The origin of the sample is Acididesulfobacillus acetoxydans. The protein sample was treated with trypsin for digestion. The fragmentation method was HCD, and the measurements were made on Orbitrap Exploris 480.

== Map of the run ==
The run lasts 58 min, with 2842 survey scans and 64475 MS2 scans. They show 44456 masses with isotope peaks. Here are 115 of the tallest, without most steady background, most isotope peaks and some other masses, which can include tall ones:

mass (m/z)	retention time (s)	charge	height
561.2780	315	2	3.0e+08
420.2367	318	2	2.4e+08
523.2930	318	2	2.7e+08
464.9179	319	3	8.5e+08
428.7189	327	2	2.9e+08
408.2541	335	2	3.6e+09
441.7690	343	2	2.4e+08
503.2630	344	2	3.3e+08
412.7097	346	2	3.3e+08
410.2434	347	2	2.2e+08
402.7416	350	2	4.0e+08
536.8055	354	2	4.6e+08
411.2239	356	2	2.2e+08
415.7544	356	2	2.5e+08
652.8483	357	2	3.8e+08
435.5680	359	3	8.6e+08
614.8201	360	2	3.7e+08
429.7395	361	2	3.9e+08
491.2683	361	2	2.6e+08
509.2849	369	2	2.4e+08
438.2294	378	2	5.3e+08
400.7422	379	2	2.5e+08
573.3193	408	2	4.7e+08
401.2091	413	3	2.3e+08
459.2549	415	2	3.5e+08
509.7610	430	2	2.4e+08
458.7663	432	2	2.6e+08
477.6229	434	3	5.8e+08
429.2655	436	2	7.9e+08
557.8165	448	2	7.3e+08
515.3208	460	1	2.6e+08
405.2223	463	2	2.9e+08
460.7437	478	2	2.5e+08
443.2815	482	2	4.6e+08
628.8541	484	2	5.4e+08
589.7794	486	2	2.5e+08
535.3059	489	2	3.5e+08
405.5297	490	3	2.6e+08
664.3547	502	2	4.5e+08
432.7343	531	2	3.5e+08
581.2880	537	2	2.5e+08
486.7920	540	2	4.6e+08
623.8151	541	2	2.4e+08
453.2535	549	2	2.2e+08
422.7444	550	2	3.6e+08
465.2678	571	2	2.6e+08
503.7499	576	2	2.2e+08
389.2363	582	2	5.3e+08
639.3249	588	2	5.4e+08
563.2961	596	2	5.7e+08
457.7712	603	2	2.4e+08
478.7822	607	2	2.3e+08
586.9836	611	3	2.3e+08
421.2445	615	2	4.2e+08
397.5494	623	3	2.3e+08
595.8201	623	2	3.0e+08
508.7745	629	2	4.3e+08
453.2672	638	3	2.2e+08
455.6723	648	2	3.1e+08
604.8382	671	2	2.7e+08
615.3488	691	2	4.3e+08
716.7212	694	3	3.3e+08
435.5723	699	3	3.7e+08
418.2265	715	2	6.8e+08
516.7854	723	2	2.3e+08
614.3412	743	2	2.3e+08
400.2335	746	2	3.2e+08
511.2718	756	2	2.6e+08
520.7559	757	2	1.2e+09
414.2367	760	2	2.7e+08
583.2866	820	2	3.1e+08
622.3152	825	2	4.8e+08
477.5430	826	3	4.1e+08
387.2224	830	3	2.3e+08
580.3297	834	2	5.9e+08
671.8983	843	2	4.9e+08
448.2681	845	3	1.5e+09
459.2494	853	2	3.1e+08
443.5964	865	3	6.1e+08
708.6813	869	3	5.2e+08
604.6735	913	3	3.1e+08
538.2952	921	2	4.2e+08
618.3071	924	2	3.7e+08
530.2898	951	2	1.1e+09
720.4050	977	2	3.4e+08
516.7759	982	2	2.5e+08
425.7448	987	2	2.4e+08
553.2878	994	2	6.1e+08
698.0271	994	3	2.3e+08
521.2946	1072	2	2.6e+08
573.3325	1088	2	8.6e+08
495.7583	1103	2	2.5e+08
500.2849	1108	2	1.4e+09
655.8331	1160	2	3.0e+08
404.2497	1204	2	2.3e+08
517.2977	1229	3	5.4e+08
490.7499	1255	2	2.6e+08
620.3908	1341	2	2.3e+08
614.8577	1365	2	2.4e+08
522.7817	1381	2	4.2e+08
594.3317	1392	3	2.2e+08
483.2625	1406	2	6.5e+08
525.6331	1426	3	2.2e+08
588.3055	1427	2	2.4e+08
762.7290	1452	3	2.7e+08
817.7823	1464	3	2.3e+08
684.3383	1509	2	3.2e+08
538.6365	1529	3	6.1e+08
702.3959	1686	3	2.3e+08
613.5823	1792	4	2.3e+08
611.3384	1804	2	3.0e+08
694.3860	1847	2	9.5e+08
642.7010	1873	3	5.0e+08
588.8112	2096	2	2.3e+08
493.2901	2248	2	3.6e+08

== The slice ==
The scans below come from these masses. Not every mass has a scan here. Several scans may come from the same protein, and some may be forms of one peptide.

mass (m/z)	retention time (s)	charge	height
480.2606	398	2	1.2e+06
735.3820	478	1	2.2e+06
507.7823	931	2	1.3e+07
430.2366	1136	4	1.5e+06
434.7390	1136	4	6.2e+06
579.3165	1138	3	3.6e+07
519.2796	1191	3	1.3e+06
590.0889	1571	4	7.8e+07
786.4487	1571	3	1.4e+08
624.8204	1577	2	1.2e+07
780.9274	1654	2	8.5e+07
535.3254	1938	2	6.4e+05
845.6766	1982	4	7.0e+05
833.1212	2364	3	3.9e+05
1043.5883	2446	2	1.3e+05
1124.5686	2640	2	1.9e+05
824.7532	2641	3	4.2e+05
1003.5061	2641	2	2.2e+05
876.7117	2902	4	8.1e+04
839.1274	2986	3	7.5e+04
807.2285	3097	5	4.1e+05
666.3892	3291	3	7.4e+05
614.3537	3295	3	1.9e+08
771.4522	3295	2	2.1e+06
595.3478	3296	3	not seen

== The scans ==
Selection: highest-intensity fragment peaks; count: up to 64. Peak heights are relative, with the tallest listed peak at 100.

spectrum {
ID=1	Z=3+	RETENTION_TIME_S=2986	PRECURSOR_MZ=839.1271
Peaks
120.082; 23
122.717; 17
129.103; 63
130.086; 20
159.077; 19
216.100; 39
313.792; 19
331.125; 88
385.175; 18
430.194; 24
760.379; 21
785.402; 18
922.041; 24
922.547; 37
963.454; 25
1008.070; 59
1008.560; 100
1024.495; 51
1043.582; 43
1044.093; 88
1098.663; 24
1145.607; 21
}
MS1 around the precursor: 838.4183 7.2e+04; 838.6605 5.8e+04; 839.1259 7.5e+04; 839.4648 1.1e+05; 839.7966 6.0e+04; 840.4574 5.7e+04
Assignments: 331.125 b3, 129.103 y1-H2O, 1008.070 y20 2+, 1043.582 y21 2+, 216.100 b2, 922.547 y18 2+ M+1, 1098.663 y10, 922.041 y18 2+, 430.194 b4, 130.086 y1-NH3
Hits:
1. TNDVAGDGTTTATVLAQAIIREGLK | 90%
Protein: Chaperonin GroEL (groEL, A0A8S0XW11)

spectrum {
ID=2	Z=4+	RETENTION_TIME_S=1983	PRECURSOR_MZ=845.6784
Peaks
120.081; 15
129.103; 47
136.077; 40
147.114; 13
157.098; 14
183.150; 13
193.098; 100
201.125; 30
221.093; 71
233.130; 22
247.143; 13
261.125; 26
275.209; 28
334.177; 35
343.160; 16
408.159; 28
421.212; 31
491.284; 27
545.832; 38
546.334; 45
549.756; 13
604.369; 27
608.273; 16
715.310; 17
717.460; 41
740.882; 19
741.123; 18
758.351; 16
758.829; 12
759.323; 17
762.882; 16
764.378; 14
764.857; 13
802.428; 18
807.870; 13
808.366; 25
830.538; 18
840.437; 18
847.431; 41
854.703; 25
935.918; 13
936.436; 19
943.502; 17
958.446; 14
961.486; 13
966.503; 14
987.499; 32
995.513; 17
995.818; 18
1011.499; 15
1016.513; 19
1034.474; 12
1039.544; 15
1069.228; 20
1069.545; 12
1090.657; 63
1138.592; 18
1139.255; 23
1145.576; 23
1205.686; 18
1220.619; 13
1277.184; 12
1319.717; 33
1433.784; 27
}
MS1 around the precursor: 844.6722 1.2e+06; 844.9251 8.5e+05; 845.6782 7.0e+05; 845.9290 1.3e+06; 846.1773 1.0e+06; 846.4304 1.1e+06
Assignments: 193.098 a2, 221.093 b2, 1090.657 y9, 129.103 y1-H2O, 546.334 y9 2+ M+1, 717.460 y6, 136.077 immonium Y, 545.832 y9 2+, 334.177 b3, 1319.717 y11, 421.212 b4, 408.159 internal PYM[Oxidation], 275.209 y2, 604.369 y5, 491.284 y4, 830.538 y7, 1205.686 y10, 343.160 internal LND, 147.114 y1
Hits:
1. GYISPYM[Oxidation]ITDTDKM[Oxidation]EAVLNDPYILITDKK | 90%
Protein: Chaperonin GroEL (groEL, A0A8S0XW11)

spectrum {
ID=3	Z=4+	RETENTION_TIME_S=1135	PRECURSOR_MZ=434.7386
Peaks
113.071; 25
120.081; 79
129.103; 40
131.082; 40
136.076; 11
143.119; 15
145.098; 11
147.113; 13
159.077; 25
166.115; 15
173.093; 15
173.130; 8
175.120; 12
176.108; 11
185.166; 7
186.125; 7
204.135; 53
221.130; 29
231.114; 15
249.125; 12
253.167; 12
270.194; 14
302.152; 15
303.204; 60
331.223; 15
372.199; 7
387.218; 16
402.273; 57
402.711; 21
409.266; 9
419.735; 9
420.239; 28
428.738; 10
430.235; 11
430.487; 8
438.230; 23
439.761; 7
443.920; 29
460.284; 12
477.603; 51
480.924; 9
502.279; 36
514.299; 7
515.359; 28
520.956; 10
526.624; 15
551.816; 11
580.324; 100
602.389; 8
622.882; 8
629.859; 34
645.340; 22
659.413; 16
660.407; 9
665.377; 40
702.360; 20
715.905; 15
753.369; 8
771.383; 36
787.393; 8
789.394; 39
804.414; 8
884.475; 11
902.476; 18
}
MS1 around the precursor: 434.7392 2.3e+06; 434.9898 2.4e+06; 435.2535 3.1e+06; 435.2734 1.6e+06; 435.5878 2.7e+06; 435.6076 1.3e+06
Assignments: 580.324 y11 2+, 120.081 immonium F, 477.603 y14 3+, 131.082 a2, 665.377 y13 2+, 502.279 y9 2+, 629.859 y12 2+, 443.920 y13 3+, 221.130 internal TF-CO, 420.239 y12 3+, 159.077 b2, 438.230 y8 2+, 402.711 y7 2+, 387.218 y11 3+, 231.114 internal TF-H2O, 166.115 y2 2+, 526.624 y15 3+, 715.905 y14 2+, 302.152 internal PGF, 331.223 y2, 173.093 internal TA, 249.125 internal TF, 175.120 y1, 145.098 internal TA-CO, 551.816 y10 2+, 430.235 parent-H2O 4+, 430.487 parent-NH3 4+, 787.393 y7-NH3, 804.414 y7
Hits:
1. GTFTAVGVKAPGFGDRR | 99%
Protein: Chaperonin GroEL (groEL, A0A8S0XW11)
Probable co-eluting peptide: LRYPDGSLVVGK, 3+, precursor 435.25. Ions: 147.113 y1, 204.135 y2, 270.194 b2, 303.204 y3, 402.273 y4, 515.359 y5, 602.389 y6, 645.340 b5, 659.413 y7, 702.360 b6, 789.394 b7, 902.476 b8

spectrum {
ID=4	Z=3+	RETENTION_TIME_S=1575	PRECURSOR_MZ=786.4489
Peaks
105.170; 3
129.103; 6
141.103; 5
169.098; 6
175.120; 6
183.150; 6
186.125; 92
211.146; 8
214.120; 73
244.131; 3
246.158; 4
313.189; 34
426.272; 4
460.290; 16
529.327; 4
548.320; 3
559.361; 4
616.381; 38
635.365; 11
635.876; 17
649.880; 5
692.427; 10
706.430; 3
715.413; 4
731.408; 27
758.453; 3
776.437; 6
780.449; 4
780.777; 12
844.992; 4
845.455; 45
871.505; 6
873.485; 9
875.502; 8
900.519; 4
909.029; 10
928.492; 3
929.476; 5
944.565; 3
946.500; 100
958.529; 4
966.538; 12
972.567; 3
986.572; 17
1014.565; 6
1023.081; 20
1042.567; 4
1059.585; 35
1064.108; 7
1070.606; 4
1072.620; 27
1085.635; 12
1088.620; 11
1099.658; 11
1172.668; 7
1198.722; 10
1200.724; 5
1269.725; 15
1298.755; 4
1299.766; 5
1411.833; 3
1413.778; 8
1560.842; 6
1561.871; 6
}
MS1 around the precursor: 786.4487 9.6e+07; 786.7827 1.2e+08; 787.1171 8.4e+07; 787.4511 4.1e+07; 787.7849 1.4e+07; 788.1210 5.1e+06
Assignments: 946.500 y9, 186.125 a2, 214.120 b2, 845.455 y8, 616.381 y6, 1059.585 y10, 313.189 b3, 1072.620 y20 2+, 731.408 y7, 1023.081 y19 2+, 460.290 y4, 1269.725 y12, 780.777 parent-NH3 3+, 966.538 y18 2+, 635.365 y12 2+, 1088.620 b10, 909.029 y17 2+, 211.146 internal PL, 1413.778 y14, 1064.108 y20-NH3 2+, 1172.668 y11, 175.120 y1, 1560.842 y15, 1014.565 y19-NH3 2+, 183.150 internal PL-CO, 929.476 y9-NH3, 1299.766 b12 M+1, 649.880 b12 2+, 780.449 parent-H2O 3+, 426.272 b4, 246.158 y2, 715.413 y20 3+, 559.361 y5, 1298.755 b12, 1042.567 y10-NH3, 1070.606 b10-H2O, 706.430 b13 2+, 944.565 b8, 244.131 internal DK, 928.492 y9-H2O, 1411.833 b13
Hits:
1. NVVLDKKFGSPLITNDGVTIAR | 99%
Protein: Chaperonin GroEL (groEL, A0A8S0XW11)

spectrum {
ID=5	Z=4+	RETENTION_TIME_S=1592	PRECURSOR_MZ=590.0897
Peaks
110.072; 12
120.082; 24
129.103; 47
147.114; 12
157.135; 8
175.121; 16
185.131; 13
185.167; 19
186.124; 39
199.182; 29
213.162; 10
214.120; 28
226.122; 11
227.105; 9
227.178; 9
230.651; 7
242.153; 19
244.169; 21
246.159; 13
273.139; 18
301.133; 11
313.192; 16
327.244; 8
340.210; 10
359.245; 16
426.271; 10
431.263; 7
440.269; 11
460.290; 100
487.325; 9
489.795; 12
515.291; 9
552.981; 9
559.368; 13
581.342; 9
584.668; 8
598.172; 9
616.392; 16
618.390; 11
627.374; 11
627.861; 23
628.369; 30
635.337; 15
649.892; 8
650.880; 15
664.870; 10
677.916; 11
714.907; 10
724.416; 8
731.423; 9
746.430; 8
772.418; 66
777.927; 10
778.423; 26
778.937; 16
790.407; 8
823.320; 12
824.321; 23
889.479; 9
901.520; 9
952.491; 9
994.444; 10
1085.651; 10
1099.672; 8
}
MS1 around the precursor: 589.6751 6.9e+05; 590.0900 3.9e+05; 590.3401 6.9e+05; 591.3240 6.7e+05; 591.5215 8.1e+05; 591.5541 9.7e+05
Same neutral mass as scan 4, at another charge and at about the same time. Shared peaks include scan 4's b4, b12 2+, y1, y2, y4, y5, y6 and y7.
Assignments: 460.290 y4, 772.418 y15-NH3 2+, 186.124 a2, 214.120 b2, 120.082 immonium F, 313.192 b3, 359.245 y3, 175.121 y1, 616.392 y6, 246.159 y2, 559.368 y5, 426.271 b4, 731.423 y7, 649.892 b12 2+, 230.651 y4 2+
Hits:
1. NVVLDKKFGSPLITNDGVTIAR | 90%
Protein: Chaperonin GroEL (groEL, A0A8S0XW11)

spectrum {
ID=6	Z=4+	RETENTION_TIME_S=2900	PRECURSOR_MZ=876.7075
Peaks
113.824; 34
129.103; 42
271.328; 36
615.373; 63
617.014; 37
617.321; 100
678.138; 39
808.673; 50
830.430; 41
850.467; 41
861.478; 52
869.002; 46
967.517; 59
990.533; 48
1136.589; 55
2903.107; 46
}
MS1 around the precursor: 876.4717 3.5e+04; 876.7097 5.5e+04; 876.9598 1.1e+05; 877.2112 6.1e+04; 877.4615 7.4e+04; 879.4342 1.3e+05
Assignments: 617.321 y11 2+, 615.373 y6, 1136.589 y10, 129.103 y1-H2O, 830.430 b8
Hits:
1. FGSPLITNDGVTIAREIELEDPFENMGAQLVK | 60%
Protein: Chaperonin GroEL (groEL, A0A8S0XW11), if the peptide is right

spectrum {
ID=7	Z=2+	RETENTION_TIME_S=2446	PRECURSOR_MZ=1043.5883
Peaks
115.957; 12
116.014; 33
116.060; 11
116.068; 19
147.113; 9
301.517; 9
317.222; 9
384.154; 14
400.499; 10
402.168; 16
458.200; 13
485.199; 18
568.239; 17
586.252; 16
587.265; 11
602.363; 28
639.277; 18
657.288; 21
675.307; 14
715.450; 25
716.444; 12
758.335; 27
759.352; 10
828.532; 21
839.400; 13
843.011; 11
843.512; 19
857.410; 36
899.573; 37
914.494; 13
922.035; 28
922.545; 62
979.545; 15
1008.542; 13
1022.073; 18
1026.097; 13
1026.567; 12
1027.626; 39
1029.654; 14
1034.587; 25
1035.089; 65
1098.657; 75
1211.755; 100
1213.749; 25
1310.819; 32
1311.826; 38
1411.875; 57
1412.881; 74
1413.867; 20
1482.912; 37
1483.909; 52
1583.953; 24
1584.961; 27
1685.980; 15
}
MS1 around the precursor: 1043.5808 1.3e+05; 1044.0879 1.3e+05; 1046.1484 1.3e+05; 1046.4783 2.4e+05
Assignments: 1211.755 y11, 1098.657 y10, 1412.881 y13 M+1, 922.545 y18 2+ M+1, 1411.875 y13, 1483.909 y14 M+1, 1027.626 y9, 1311.826 y12 M+1, 1482.912 y14, 899.573 y8, 857.410 b10-H2O, 1310.819 y12, 922.035 y18 2+, 602.363 y5, 1584.961 y15 M+1, 758.335 b9-H2O, 715.450 y6, 1034.587 parent-H2O 2+, 1583.953 y15, 657.288 b8-H2O, 828.532 y7, 843.512 y16 2+ M+1, 485.199 b6-H2O, 586.252 b7-H2O, 402.168 b5, 979.545 y19 2+, 675.307 b8, 384.154 b5-H2O, 843.011 y16 2+, 147.113 y1, 317.222 y3
Hits:
1. AGDGTTTATVLAQAIIREGLK | 99%
Protein: Chaperonin GroEL (groEL, A0A8S0XW11)

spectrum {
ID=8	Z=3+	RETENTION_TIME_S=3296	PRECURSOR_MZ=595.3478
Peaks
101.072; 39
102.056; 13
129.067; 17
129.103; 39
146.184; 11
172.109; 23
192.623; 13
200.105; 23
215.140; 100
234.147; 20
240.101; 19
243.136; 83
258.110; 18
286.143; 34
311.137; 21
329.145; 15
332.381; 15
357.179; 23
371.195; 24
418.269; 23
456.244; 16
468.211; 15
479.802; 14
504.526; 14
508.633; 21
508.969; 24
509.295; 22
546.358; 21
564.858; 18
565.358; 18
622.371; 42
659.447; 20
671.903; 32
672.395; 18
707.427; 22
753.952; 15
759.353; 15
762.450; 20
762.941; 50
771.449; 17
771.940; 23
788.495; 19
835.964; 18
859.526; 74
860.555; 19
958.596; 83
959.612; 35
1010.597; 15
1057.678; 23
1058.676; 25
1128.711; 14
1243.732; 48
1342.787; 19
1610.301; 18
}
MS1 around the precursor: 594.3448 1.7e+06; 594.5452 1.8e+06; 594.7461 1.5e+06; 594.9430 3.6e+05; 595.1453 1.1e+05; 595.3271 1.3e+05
Assignments: 215.140 a2, 958.596 y9, 243.136 b2, 859.526 y8, 762.941 y15-NH3 2+, 1243.732 y12, 622.371 y12 2+, 129.103 y1-H2O, 101.072 immonium Q, 286.143 internal AVD, 671.903 y13 2+, 1058.676 y10 M+1, 371.195 b3, 357.179 internal AVDA, 172.109 internal QA-CO, 200.105 internal QA, 418.269 y4, 1057.678 y10, 707.427 y14 2+, 311.137 internal EQA-H2O, 546.358 y5, 234.147 y2, 762.450 y15-H2O 2+, 659.447 y6, 1342.787 y13, 240.101 internal EQ-H2O, 788.495 y7, 258.110 internal EQ, 835.964 y16 2+, 565.358 y11 2+ M+1, 564.858 y11 2+, 771.449 y15 2+, 329.145 internal EQA, 1128.711 y11, 479.802 y9 2+, 102.056 immonium E
Hits:
1. IEQAVDAVVAELKAISK | 99%
Protein: Chaperonin GroEL (groEL, A0A8S0XW11)

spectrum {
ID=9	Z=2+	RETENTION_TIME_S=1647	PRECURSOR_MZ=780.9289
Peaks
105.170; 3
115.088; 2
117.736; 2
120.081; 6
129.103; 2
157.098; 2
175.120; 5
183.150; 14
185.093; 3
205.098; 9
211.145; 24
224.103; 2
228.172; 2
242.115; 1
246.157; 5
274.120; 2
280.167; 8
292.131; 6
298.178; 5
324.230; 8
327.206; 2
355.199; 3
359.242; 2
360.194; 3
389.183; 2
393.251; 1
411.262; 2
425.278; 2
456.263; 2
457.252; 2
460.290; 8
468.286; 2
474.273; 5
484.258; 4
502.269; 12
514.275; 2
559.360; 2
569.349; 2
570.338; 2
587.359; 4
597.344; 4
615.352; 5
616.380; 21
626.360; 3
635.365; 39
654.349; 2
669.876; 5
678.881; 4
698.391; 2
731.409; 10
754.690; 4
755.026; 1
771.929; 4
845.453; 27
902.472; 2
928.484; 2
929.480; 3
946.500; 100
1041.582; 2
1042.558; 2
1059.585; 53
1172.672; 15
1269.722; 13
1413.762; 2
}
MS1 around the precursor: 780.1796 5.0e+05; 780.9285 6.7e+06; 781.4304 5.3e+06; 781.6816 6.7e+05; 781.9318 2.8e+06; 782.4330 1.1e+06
Compared with scan 4, the neutral mass is about 796.48 Da lighter. The peaks in common include that scan's y6, y7, y8, y9, y10, y11, y12 and y12 2+. Shifted by that mass: scan 4's b10 to 292.131 (b3 here), b12 to 502.269 (b5 here), b13 to 615.352 (b6 here).
Assignments: 946.500 y9, 1059.585 y10, 635.365 y12 2+, 845.453 y8, 211.145 internal PL, 616.380 y6, 1172.672 y11, 183.150 internal PL-CO, 1269.722 y12, 502.269 b5, 731.409 y7, 205.098 b2, 460.290 y4, 280.167 internal SPL-H2O, 324.230 internal PLI, 120.081 immonium F, 292.131 b3, 298.178 internal SPL, 474.273 a5, 246.157 y2, 669.876 y13-H2O 2+, 615.352 b6, 175.120 y1, 587.359 a6, 484.258 b5-H2O, 678.881 y13 2+, 597.344 b6-H2O, 771.929 parent-H2O 2+, 626.360 y12-H2O 2+, 355.199 internal GSPL, 929.480 y9-NH3, 185.093 internal SP, 389.183 b4, 928.484 y9-H2O, 1042.558 y10-NH3, 359.242 y3, 654.349 internal PLITND, 698.391 b7-H2O, 425.278 internal PLIT, 411.262 internal SPLI, 129.103 internal GV-CO, 274.120 b3-H2O, 559.360 y5, 157.098 internal GV, 1041.582 y10-H2O, 224.103 internal GSP-H2O, 242.115 internal GSP
Hits:
1. FGSPLITNDGVTIAR | 99%
Protein: Chaperonin GroEL (groEL, A0A8S0XW11)

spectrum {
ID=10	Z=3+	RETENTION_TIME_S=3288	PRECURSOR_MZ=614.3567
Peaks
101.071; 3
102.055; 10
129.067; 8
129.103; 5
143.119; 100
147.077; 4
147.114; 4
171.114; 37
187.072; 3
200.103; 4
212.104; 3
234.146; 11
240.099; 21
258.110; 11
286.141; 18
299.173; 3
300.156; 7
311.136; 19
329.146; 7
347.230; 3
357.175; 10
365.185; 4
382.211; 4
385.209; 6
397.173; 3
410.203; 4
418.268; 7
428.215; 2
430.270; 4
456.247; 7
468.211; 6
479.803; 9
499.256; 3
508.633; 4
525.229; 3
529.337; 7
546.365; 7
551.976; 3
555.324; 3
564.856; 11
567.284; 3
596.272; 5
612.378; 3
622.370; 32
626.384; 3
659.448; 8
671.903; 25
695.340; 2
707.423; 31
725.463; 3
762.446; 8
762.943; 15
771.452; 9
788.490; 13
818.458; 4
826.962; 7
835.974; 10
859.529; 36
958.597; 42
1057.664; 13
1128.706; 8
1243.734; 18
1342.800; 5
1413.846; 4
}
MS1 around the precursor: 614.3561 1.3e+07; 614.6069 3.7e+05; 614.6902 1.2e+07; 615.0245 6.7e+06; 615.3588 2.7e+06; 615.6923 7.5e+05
Against scan 8, this peptide measures about 57.03 Da heavier. Recurring here: that scan's y11 2+, y12, y12 2+, y13, y13 2+, y14 2+, y15 2+ and y16 2+. Moved by the same mass: scan 8's b2 to 300.156 (b3 here), b3 to 428.215 (b4 here).
Assignments: 143.119 a2, 958.597 y9, 171.114 b2, 859.529 y8, 622.370 y12 2+, 707.423 y14 2+, 671.903 y13 2+, 240.099 internal EQ-H2O, 311.136 internal EQA-H2O, 1243.734 y12, 286.141 internal AVD, 762.943 y15-NH3 2+, 1057.664 y10, 788.490 y7, 234.146 y2, 258.110 internal EQ, 564.856 y11 2+, 102.055 immonium E, 835.974 y16 2+, 771.452 y15 2+, 479.803 y9 2+, 1128.706 y11, 659.448 y6, 762.446 y15-H2O 2+, 418.268 y4, 529.337 y10 2+, 300.156 b3, 546.365 y5, 826.962 y16-H2O 2+, 329.146 internal EQA, 385.209 internal VDAV, 1342.800 y13, 129.103 y1-H2O, 430.270 y8 2+, 147.114 y1, 410.203 b4-H2O, 200.103 internal QA, 1413.846 y14, 499.256 b5, 101.071 immonium Q, 187.072 internal DA, 299.173 internal QAV, 347.230 y3, 428.215 b4, 695.340 b7-H2O
Hits:
1. GIEQAVDAVVAELKAISK | 99%
Protein: Chaperonin GroEL (groEL, A0A8S0XW11)

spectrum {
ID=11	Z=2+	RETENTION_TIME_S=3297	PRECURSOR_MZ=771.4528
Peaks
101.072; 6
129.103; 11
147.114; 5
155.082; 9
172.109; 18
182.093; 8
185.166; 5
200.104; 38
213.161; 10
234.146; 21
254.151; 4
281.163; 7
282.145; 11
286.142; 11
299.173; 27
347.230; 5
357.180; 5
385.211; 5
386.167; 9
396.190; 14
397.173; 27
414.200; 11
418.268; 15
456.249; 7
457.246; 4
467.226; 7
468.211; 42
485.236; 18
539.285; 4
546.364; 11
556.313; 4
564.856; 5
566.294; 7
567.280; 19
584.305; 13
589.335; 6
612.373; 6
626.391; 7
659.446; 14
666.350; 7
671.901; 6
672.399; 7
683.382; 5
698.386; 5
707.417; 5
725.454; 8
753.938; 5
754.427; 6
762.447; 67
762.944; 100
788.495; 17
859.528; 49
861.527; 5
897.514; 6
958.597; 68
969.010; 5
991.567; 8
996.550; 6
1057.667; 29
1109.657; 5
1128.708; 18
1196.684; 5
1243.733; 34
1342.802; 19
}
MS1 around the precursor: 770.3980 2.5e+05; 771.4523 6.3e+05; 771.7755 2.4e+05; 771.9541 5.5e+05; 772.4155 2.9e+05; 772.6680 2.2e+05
Against scan 8, the neutral mass is about 242.13 Da lighter. Recurring here: scan 8's y9, y10, y11, y11 2+, y12, y13, y13 2+ and y14 2+.
Assignments: 762.944 parent-NH3 2+, 958.597 y9, 762.447 parent-H2O 2+, 859.528 y8, 468.211 b5-NH3, 200.104 b2, 1243.733 y12, 1057.667 y10, 397.173 b4-NH3, 299.173 b3, 234.146 y2, 567.280 b6-NH3, 1342.802 y13, 1128.708 y11, 172.109 a2, 485.236 b5, 788.495 y7, 418.268 y4, 396.190 b4-H2O, 659.446 y6, 584.305 b6, 546.364 y5, 129.103 y1-H2O, 282.145 b3-NH3, 414.200 b4, 286.142 internal AVD, 182.093 b2-H2O, 672.399 y13 2+ M+1, 666.350 b7-NH3, 281.163 b3-H2O, 467.226 b5-H2O, 566.294 b6-H2O, 671.901 y13 2+, 101.072 a1, 996.550 b10, 589.335 b12-H2O 2+, 357.180 internal AVDA, 147.114 y1, 347.230 y3, 683.382 b7, 385.211 internal VDAV, 564.856 y11 2+, 707.417 y14 2+, 556.313 a6
Hits:
1. QAVDAVVAELKAISK | 99%
Protein: Chaperonin GroEL (groEL, A0A8S0XW11)

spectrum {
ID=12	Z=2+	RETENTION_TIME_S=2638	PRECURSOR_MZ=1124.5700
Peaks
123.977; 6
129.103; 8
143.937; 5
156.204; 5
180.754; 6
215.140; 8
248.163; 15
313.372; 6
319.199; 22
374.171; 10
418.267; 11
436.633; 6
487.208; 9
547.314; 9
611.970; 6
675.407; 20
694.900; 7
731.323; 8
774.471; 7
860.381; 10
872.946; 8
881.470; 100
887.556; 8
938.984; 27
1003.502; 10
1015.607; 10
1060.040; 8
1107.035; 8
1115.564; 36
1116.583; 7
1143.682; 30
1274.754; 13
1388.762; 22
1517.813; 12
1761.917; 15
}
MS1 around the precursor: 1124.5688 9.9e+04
Assignments: 881.470 y16 2+, 1115.564 parent-H2O 2+, 1143.682 y11, 938.984 y17 2+, 1388.762 y13, 319.199 y3, 675.407 y6, 1761.917 y16, 248.163 y2, 1517.813 y14, 418.267 y4, 860.381 b7, 374.171 internal PFE, 1015.607 y9, 1003.502 y18 2+, 547.314 y5, 487.208 b4, 129.103 y1-H2O, 1060.040 y19 2+, 215.140 a2, 887.556 y8, 872.946 y16-NH3 2+, 731.323 b6, 774.471 y7
Hits:
1. ELEDPFENMGAQLVKEVATK | 99%
Protein: Chaperonin GroEL (groEL, A0A8S0XW11)

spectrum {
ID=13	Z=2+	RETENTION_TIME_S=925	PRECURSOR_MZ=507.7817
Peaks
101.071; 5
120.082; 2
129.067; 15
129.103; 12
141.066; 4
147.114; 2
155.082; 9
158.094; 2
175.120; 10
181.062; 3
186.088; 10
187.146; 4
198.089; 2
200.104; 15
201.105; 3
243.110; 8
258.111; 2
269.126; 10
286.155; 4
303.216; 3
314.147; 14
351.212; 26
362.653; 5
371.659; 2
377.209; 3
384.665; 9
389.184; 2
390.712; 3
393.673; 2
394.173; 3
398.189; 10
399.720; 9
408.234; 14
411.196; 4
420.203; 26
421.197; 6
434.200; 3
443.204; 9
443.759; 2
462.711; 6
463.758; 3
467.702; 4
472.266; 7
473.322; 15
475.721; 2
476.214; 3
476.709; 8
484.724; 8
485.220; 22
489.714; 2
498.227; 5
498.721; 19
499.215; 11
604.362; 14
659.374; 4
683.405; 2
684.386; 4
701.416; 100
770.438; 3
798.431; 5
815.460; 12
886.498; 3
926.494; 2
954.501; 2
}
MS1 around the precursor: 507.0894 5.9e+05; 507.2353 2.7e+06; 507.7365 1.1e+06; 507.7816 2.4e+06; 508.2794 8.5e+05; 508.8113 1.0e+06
Assignments: 701.416 y6, 351.212 y6 2+, 473.322 y4, 200.104 b3, 129.067 b2, 408.234 y7 2+, 604.362 y5, 314.147 b4, 815.460 y7, 175.120 y1, 186.088 internal AN, 399.720 y7-NH3 2+, 243.110 internal GAN, 472.266 y9 2+, 798.431 y7-NH3, 101.071 a2, 684.386 y6-NH3, 286.155 a4, 886.498 y8, 394.173 b5-NH3, 303.216 y2, 201.105 b3 M+1, 158.094 y1-NH3, 926.494 y9-NH3
Hits:
1. AGANPMGIKR | 99%
Protein: Chaperonin GroEL (groEL, A0A8S0XW11)

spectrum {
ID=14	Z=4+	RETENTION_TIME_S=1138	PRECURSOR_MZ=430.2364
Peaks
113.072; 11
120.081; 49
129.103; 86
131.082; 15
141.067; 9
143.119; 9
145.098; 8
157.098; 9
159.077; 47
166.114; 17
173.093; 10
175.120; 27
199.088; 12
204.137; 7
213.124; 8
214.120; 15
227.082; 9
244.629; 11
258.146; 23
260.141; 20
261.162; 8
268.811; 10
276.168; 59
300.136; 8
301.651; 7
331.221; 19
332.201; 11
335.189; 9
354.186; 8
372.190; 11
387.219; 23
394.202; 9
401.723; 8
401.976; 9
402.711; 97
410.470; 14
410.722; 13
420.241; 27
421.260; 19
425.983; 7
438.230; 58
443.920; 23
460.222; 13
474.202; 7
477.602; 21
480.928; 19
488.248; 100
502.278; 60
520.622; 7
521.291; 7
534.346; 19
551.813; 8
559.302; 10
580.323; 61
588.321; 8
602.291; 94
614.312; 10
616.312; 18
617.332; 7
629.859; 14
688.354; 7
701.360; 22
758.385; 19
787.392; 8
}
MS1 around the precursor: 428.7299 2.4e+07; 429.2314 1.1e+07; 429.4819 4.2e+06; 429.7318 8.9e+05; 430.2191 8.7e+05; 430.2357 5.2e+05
Assignments: none made
Hits: no reliable match

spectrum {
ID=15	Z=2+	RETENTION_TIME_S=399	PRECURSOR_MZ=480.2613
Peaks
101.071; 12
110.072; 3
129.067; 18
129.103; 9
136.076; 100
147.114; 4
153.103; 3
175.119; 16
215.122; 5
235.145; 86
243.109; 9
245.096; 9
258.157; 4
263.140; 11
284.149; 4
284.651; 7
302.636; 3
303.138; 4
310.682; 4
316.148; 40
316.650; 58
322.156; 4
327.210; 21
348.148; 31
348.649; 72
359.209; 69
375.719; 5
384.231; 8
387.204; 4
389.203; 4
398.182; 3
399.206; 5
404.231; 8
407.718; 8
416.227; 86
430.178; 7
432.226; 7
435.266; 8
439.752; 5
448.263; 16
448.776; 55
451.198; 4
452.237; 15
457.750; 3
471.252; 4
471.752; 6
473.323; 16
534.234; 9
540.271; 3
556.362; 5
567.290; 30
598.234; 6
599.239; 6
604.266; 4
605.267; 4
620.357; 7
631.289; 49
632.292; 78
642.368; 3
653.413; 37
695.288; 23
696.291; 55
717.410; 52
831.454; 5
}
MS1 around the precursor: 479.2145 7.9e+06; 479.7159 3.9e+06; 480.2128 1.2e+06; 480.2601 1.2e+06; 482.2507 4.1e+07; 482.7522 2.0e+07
Relative to scan 13, the neutral mass is about 55.04 Da lighter. The peaks in common include scan 13's y1 and y4. Shifted by that mass: scan 13's y8 to 831.454 (y7 here).
Assignments: 416.227 y7 2+, 359.209 y6 2+, 717.410 y6, 653.413 y6-CH4SO, 327.210 y6-CH4SO 2+, 129.067 b2, 175.119 y1, 473.323 y4, 448.263 parent-CH4SO 2+, 101.071 a2, 243.109 b3, 407.718 y7-NH3 2+, 384.231 y7-CH4SO 2+, 430.178 internal ANPM[Oxidation], 620.357 y5, 556.362 y5-CH4SO, 831.454 y7, 310.682 y5 2+, 471.252 parent-H2O 2+
Hits:
1. GANPM[Oxidation]GIKR | 99%
Protein: Chaperonin GroEL (groEL, A0A8S0XW11)

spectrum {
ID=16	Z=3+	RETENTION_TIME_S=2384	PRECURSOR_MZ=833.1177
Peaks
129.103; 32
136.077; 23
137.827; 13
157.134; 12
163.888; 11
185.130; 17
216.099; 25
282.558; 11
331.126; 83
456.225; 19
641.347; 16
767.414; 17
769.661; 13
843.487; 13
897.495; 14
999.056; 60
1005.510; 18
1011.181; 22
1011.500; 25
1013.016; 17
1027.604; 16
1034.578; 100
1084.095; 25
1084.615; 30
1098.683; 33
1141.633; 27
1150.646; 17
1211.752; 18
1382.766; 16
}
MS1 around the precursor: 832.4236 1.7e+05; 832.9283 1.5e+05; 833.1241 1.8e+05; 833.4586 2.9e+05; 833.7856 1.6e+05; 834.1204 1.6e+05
Assignments: 1034.578 y21 2+, 331.126 b3, 999.056 y20 2+, 1098.683 y10, 129.103 y1-H2O, 1141.633 y23 2+, 216.099 b2, 1084.095 y22 2+, 1211.752 y11, 185.130 internal LA, 157.134 internal LA-CO
Hits:
1. TNDVAGDGTTTAT[Dehydrated]VLAQAIIREGLK | 10%
2. TNDVAGDGTT[Dehydrated]TATVLAQAIIREGLK | 10%
3. TNDVAGDGTTT[Dehydrated]ATVLAQAIIREGLK | 10%
4. TNDVAGDGT[Dehydrated]TTATVLAQAIIREGLK | 10%
Too few site-determining ions to place the modification firmly.
Protein: Chaperonin GroEL (groEL, A0A8S0XW11), if the peptide is right

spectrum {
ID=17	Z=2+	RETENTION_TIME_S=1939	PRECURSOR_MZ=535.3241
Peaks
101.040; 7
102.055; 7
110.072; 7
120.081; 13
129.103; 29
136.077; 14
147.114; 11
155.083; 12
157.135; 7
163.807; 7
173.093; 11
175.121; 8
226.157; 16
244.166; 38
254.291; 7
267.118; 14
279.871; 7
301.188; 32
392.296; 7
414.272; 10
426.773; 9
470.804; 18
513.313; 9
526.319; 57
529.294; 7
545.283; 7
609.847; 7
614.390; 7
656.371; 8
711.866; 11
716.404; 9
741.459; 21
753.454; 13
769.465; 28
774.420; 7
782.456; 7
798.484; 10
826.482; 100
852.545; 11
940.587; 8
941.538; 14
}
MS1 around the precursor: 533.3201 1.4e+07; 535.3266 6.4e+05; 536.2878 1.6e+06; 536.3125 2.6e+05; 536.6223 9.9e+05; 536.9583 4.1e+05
Assignments: 826.482 b8, 526.319 parent-H2O 2+, 244.166 y2, 301.188 y3, 129.103 y1-H2O, 769.465 b7, 741.459 a7, 470.804 y9 2+, 226.157 y2-H2O, 753.454 y7-NH3, 155.083 internal GP, 147.114 y1, 852.545 y8-NH3, 173.093 a2, 798.484 a8, 414.272 y4, 426.773 y8-NH3 2+, 656.371 b6, 940.587 y9, 614.390 y6, 102.055 a1
Hits:
1. EAVRVTLGPK | 99%
Protein: Chaperonin GroEL (groEL, A0A8S0XW11)

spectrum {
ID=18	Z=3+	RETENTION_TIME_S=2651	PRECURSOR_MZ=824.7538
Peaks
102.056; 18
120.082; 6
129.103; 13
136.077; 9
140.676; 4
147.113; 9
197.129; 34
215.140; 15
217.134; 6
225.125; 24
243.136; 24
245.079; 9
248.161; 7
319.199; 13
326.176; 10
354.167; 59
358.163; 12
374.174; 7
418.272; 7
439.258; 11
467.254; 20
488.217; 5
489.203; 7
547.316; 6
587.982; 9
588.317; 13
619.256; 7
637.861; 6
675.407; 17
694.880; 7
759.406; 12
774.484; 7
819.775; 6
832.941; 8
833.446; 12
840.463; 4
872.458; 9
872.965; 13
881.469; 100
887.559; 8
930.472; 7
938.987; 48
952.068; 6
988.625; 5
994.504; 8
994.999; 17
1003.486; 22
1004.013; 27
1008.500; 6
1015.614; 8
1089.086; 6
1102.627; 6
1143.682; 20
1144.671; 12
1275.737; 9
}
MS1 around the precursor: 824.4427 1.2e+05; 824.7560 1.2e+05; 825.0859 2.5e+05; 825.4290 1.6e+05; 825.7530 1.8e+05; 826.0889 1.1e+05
Relative to scan 12, the neutral mass is about 224.11 Da heavier. The two peak together, so the shorter may have broken off the longer in the ion source. The peaks in common include that scan's y6, y7, y8, y9, y11, y16 2+, y17 2+ and y18 2+.
Assignments: 881.469 y16 2+, 354.167 b3, 938.987 y17 2+, 197.129 a2, 243.136 internal IE, 225.125 b2, 1003.486 y18 2+, 467.254 b4, 1143.682 y11, 102.056 immonium E, 675.407 y6, 994.999 y18-NH3 2+, 215.140 internal IE-CO, 319.199 y3, 872.965 y16-NH3 2+, 129.103 y1-H2O, 833.446 y15 2+ M+1, 759.406 y14 2+, 358.163 internal LED, 439.258 a4, 326.176 a3, 872.458 y16-H2O 2+, 147.113 y1, 245.079 internal ED, 994.504 y18-H2O 2+, 887.559 y8, 1015.614 y9, 832.941 y15 2+, 694.880 y13 2+, 248.161 y2, 374.174 internal PFE, 774.484 y7, 619.256 internal PFENM, 930.472 y17-NH3 2+, 489.203 internal EDPF, 418.272 y4, 637.861 y12 2+, 547.316 y5, 120.082 immonium F, 488.217 internal PFEN
Hits:
1. [Glu->pyro-Glu]-EIELEDPFENMGAQLVKEVATK | 65%
Protein: Chaperonin GroEL (groEL, A0A8S0XW11), if the peptide is right

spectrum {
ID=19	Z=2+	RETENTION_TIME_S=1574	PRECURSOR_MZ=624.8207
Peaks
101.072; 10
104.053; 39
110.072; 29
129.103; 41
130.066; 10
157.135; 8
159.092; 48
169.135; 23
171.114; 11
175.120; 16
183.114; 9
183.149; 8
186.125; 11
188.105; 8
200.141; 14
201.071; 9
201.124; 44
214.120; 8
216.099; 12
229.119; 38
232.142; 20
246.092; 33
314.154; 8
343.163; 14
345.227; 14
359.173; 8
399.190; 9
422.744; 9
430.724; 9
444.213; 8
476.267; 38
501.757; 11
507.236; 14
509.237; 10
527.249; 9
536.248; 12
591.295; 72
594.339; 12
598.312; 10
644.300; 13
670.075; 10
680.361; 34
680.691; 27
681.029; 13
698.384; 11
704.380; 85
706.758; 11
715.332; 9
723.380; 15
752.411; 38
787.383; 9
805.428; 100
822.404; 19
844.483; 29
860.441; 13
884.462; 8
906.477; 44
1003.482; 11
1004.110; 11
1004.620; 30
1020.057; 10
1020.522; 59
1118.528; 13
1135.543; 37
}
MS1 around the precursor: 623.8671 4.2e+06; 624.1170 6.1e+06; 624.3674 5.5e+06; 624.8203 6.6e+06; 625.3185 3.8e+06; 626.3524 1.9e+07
Assignments: 805.428 y7, 704.380 y6, 591.295 y5, 1020.522 y9, 906.477 y8, 201.124 a2, 104.053 immonium M, 476.267 y4, 229.119 b2, 1135.543 y10, 232.142 y2, 175.120 y1, 343.163 b3, 345.227 y3, 1118.528 y10-NH3, 216.099 internal NT, 501.757 y9-H2O 2+, 527.249 b5-H2O, 188.105 internal NT-CO, 444.213 b4
Hits:
1. LDNTTLDMLGR | 99%
Protein: Chaperonin GroEL (groEL, A0A8S0XW11)
Probable co-eluting peptide: LGTQGLQWPVPTAEHPGTKFLHEGKFSR, 5+, precursor 624.53. Ions: 171.114 b2, 594.339 y5, 698.384 b7, 723.380 y6, 860.441 y7, 884.462 b8

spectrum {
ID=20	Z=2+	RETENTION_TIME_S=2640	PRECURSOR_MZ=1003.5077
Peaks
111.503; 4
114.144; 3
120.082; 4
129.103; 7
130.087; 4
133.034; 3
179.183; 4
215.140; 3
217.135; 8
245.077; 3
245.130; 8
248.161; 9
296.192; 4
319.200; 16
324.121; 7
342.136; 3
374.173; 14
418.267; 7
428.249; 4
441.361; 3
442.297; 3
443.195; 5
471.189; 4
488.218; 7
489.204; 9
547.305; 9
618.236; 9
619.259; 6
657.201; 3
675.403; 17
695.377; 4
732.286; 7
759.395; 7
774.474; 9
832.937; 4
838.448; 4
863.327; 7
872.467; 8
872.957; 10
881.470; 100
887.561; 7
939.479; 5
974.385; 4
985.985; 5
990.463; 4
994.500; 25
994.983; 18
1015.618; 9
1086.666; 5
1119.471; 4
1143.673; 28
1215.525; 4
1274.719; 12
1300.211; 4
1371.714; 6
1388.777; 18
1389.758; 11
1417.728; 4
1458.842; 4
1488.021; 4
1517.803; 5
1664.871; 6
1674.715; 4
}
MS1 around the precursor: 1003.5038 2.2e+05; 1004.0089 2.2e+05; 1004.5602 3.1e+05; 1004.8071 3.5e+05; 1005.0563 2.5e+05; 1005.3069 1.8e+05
Relative to scan 12, this peptide measures about 242.12 Da lighter. The two peak together, so the shorter may have broken off the longer in the ion source. Recurring here: scan 12's y6, y7, y8, y9, y11, y13, y14 and y16 2+. Moved by the same mass: that scan's b4 to 245.077 (b2 here), b6 to 489.204 (b4 here).
Assignments: 881.470 y16 2+, 1143.673 y11, 994.500 parent-H2O 2+, 994.983 parent-NH3 2+, 1388.777 y13, 675.403 y6, 319.200 y3, 374.173 internal PFE, 1274.719 y12, 872.957 y16-NH3 2+, 774.474 y7, 547.305 y5, 1015.618 y9, 618.236 b5, 489.204 b4, 248.161 y2, 872.467 y16-H2O 2+, 245.130 internal PF, 217.135 internal PF-CO, 887.561 y8, 863.327 b7, 129.103 y1-H2O, 324.121 b3-H2O, 418.267 y4, 759.395 y14 2+, 732.286 b6, 488.218 internal PFEN, 619.259 internal PFENM, 1371.714 y13-NH3, 1664.871 y15, 1086.666 y10, 1517.803 y14, 120.082 immonium F, 130.087 y1-NH3, 471.189 b4-H2O, 832.937 y15 2+, 428.249 internal KEVA, 245.077 b2, 342.136 b3
Hits:
1. EDPFENMGAQLVKEVATK | 99%
Protein: Chaperonin GroEL (groEL, A0A8S0XW11)

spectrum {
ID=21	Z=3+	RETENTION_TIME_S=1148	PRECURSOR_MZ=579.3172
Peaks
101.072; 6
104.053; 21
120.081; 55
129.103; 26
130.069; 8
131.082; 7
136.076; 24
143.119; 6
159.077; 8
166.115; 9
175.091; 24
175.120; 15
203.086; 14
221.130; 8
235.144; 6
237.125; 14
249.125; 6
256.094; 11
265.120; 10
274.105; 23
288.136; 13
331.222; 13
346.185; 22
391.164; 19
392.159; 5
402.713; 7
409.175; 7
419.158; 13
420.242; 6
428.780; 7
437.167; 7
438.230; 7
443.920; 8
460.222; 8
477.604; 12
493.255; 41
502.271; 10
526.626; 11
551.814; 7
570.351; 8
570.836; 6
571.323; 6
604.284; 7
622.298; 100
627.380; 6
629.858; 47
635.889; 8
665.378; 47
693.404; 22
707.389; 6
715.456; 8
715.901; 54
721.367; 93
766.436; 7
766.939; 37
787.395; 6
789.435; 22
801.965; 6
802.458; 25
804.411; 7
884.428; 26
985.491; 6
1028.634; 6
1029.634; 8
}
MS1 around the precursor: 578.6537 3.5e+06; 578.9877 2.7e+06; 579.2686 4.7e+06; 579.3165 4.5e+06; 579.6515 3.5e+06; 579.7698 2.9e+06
Same neutral mass as scan 3, at another charge and at about the same time. Recurring here: that scan's y7 2+, y8 2+, y10 2+, y12 2+, y13 2+, y14 2+, y14 3+ and y15 3+.
Assignments: 120.081 immonium F, 715.901 y14 2+, 629.858 y12 2+, 665.378 y13 2+, 789.435 y15 2+, 175.120 y1, 331.222 y2, 288.136 b3-H2O, 477.604 y14 3+, 526.626 y15 3+, 166.115 y2 2+, 159.077 b2, 460.222 b5-H2O, 551.814 y10 2+, 131.082 a2, 804.411 y7, 438.230 y8 2+, 402.713 y7 2+, 787.395 y7-NH3, 571.323 y11-H2O 2+, 707.389 y14-NH3 2+
Hits:
1. GTFTAVGVKAPGFGDRR | 99%
Protein: Chaperonin GroEL (groEL, A0A8S0XW11)
Probable co-eluting peptide: GDTYVEFGGGR, 2+, precursor 579.27. Ions: 274.105 b3, 346.185 y4, 437.167 b4, 493.255 y5, 622.298 y6, 721.367 y7, 884.428 y8

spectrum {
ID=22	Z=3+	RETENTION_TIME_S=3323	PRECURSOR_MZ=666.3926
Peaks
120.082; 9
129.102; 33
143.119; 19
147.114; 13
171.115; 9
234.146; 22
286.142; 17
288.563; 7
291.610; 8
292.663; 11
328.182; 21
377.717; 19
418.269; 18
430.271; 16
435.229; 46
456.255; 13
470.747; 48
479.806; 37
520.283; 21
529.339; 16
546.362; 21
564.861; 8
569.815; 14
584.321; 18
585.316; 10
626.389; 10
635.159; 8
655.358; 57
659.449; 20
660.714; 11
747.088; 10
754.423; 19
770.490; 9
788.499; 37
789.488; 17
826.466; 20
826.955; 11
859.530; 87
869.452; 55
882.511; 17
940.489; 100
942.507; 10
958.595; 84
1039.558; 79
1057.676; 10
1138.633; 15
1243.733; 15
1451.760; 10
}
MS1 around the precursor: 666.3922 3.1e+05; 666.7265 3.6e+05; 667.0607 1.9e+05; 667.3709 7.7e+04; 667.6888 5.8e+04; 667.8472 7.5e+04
Against scan 10, the neutral mass is about 156.11 Da heavier. The peaks in common include scan 10's y8, y8 2+, y9, y9 2+, y10, y10 2+, y11 2+ and y12. Moved by the same mass: scan 10's b3 to 456.255 (b4 here), b4 to 584.321 (b5 here), b5 to 655.358 (b6 here).
Assignments: 940.489 b9, 859.530 y8, 958.595 y9, 1039.558 b10, 655.358 b6, 869.452 b8, 470.747 b9 2+, 435.229 b8 2+, 479.806 y9 2+, 788.499 y7, 129.102 y1-H2O, 234.146 y2, 328.182 b6 2+, 546.362 y5, 520.283 b10 2+, 659.449 y6, 143.119 internal GI-CO, 754.423 b7, 377.717 b7 2+, 584.321 b5, 418.269 y4, 882.511 b17 2+, 286.142 internal AVD, 430.271 y8 2+, 529.339 y10 2+, 1243.733 y12, 1138.633 b11, 569.815 b11 2+, 147.114 y1, 456.255 b4, 660.714 parent-NH3 3+, 292.663 b5 2+, 1057.676 y10, 770.490 y7-H2O, 171.115 internal GI, 564.861 y11 2+
Hits:
1. RGIEQAVDAVVAELKAISK | 99%
Protein: Chaperonin GroEL (groEL, A0A8S0XW11)

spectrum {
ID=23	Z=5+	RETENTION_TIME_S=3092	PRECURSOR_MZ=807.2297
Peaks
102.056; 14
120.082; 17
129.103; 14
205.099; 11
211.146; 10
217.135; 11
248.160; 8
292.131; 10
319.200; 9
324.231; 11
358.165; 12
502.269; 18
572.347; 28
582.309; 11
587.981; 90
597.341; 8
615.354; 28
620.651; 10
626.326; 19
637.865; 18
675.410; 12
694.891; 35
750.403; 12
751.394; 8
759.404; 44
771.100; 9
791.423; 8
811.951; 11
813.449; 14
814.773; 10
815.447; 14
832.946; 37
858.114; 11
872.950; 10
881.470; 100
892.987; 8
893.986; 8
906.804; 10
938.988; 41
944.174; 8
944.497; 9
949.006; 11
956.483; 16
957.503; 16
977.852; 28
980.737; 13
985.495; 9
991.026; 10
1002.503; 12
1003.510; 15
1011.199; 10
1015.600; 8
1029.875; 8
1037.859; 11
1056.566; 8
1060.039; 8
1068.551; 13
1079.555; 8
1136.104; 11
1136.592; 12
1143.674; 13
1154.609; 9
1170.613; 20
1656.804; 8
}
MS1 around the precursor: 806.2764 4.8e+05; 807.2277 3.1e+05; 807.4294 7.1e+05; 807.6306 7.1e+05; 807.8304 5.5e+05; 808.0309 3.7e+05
Compared with scan 12, this peptide measures about 1783.99 Da heavier. Shared peaks include scan 12's y3, y6, y9, y11, y16 2+, y17 2+, y18 2+ and y19 2+.
Assignments: 881.470 y16 2+, 587.981 y16 3+, 759.404 y14 2+, 938.988 y17 2+, 832.946 y15 2+, 694.891 y13 2+, 977.852 y26 3+, 572.347 y11 2+, 615.354 b6, 626.326 y17 3+, 637.865 y12 2+, 502.269 b5, 120.082 immonium F, 957.503 b18 2+, 1003.510 y18 2+, 102.056 immonium E, 129.103 y1-H2O, 1143.674 y11, 675.410 y6, 750.403 y14-H2O 2+, 1002.503 b10, 358.165 internal LED, 1136.104 b21 2+, 205.099 b2, 324.231 internal PLI, 949.006 b18-NH3 2+, 872.950 y16-NH3 2+, 211.146 internal PL, 292.131 b3, 319.200 y3, 944.174 y25 3+, 248.160 y2, 1015.600 y9, 1060.039 y19 2+, 892.987 b17 2+, 597.341 b6-H2O, 1029.875 y28 3+
Hits:
1. FGSPLITNDGVTIAREIELEDPFENMGAQLVKEVATK | 90%
Protein: Chaperonin GroEL (groEL, A0A8S0XW11)

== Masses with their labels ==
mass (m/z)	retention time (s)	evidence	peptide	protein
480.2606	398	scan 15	GANPM[Oxidation]GIKR	groEL
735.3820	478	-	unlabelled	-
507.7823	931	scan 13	AGANPMGIKR	groEL
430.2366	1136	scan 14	unlabelled	-
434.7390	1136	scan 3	GTFTAVGVKAPGFGDRR	groEL
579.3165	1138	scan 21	GTFTAVGVKAPGFGDRR	groEL
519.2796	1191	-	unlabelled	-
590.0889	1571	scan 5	NVVLDKKFGSPLITNDGVTIAR	groEL
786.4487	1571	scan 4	NVVLDKKFGSPLITNDGVTIAR	groEL
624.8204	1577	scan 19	LDNTTLDMLGR	groEL
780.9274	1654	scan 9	FGSPLITNDGVTIAR	groEL
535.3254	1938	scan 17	EAVRVTLGPK	groEL
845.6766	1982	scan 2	GYISPYM[Oxidation]ITDTDKM[Oxidation]EAVLNDPYILITDKK	groEL
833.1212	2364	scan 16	TNDVAGDGTTTAT[Dehydrated]VLAQAIIREGLK (only a guess)	groEL, if the peptide is right
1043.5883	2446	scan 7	AGDGTTTATVLAQAIIREGLK	groEL
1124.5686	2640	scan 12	ELEDPFENMGAQLVKEVATK	groEL
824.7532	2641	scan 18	[Glu->pyro-Glu]-EIELEDPFENMGAQLVKEVATK (uncertain)	groEL, if the peptide is right
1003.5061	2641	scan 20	EDPFENMGAQLVKEVATK	groEL
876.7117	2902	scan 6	FGSPLITNDGVTIAREIELEDPFENMGAQLVK (uncertain)	groEL, if the peptide is right
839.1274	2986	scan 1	TNDVAGDGTTTATVLAQAIIREGLK	groEL
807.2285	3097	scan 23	FGSPLITNDGVTIAREIELEDPFENMGAQLVKEVATK	groEL
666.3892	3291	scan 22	RGIEQAVDAVVAELKAISK	groEL
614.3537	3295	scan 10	GIEQAVDAVVAELKAISK	groEL
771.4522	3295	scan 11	QAVDAVVAELKAISK	groEL
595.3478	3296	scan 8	IEQAVDAVVAELKAISK	groEL

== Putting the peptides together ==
- Scans 1, 2, 3, 4, 5, 7, 8, 9, 10, 11, 12, 13, 15, 17, 19, 20, 21, 22 and 23: 17 peptides of Chaperonin GroEL (groEL, A0A8S0XW11). These scans cover residues 24-33, 36-104, 108-135, 196-224, 267-283 and 307-317 of its 546 residues. Scans 6, 16 and 18 may belong here too.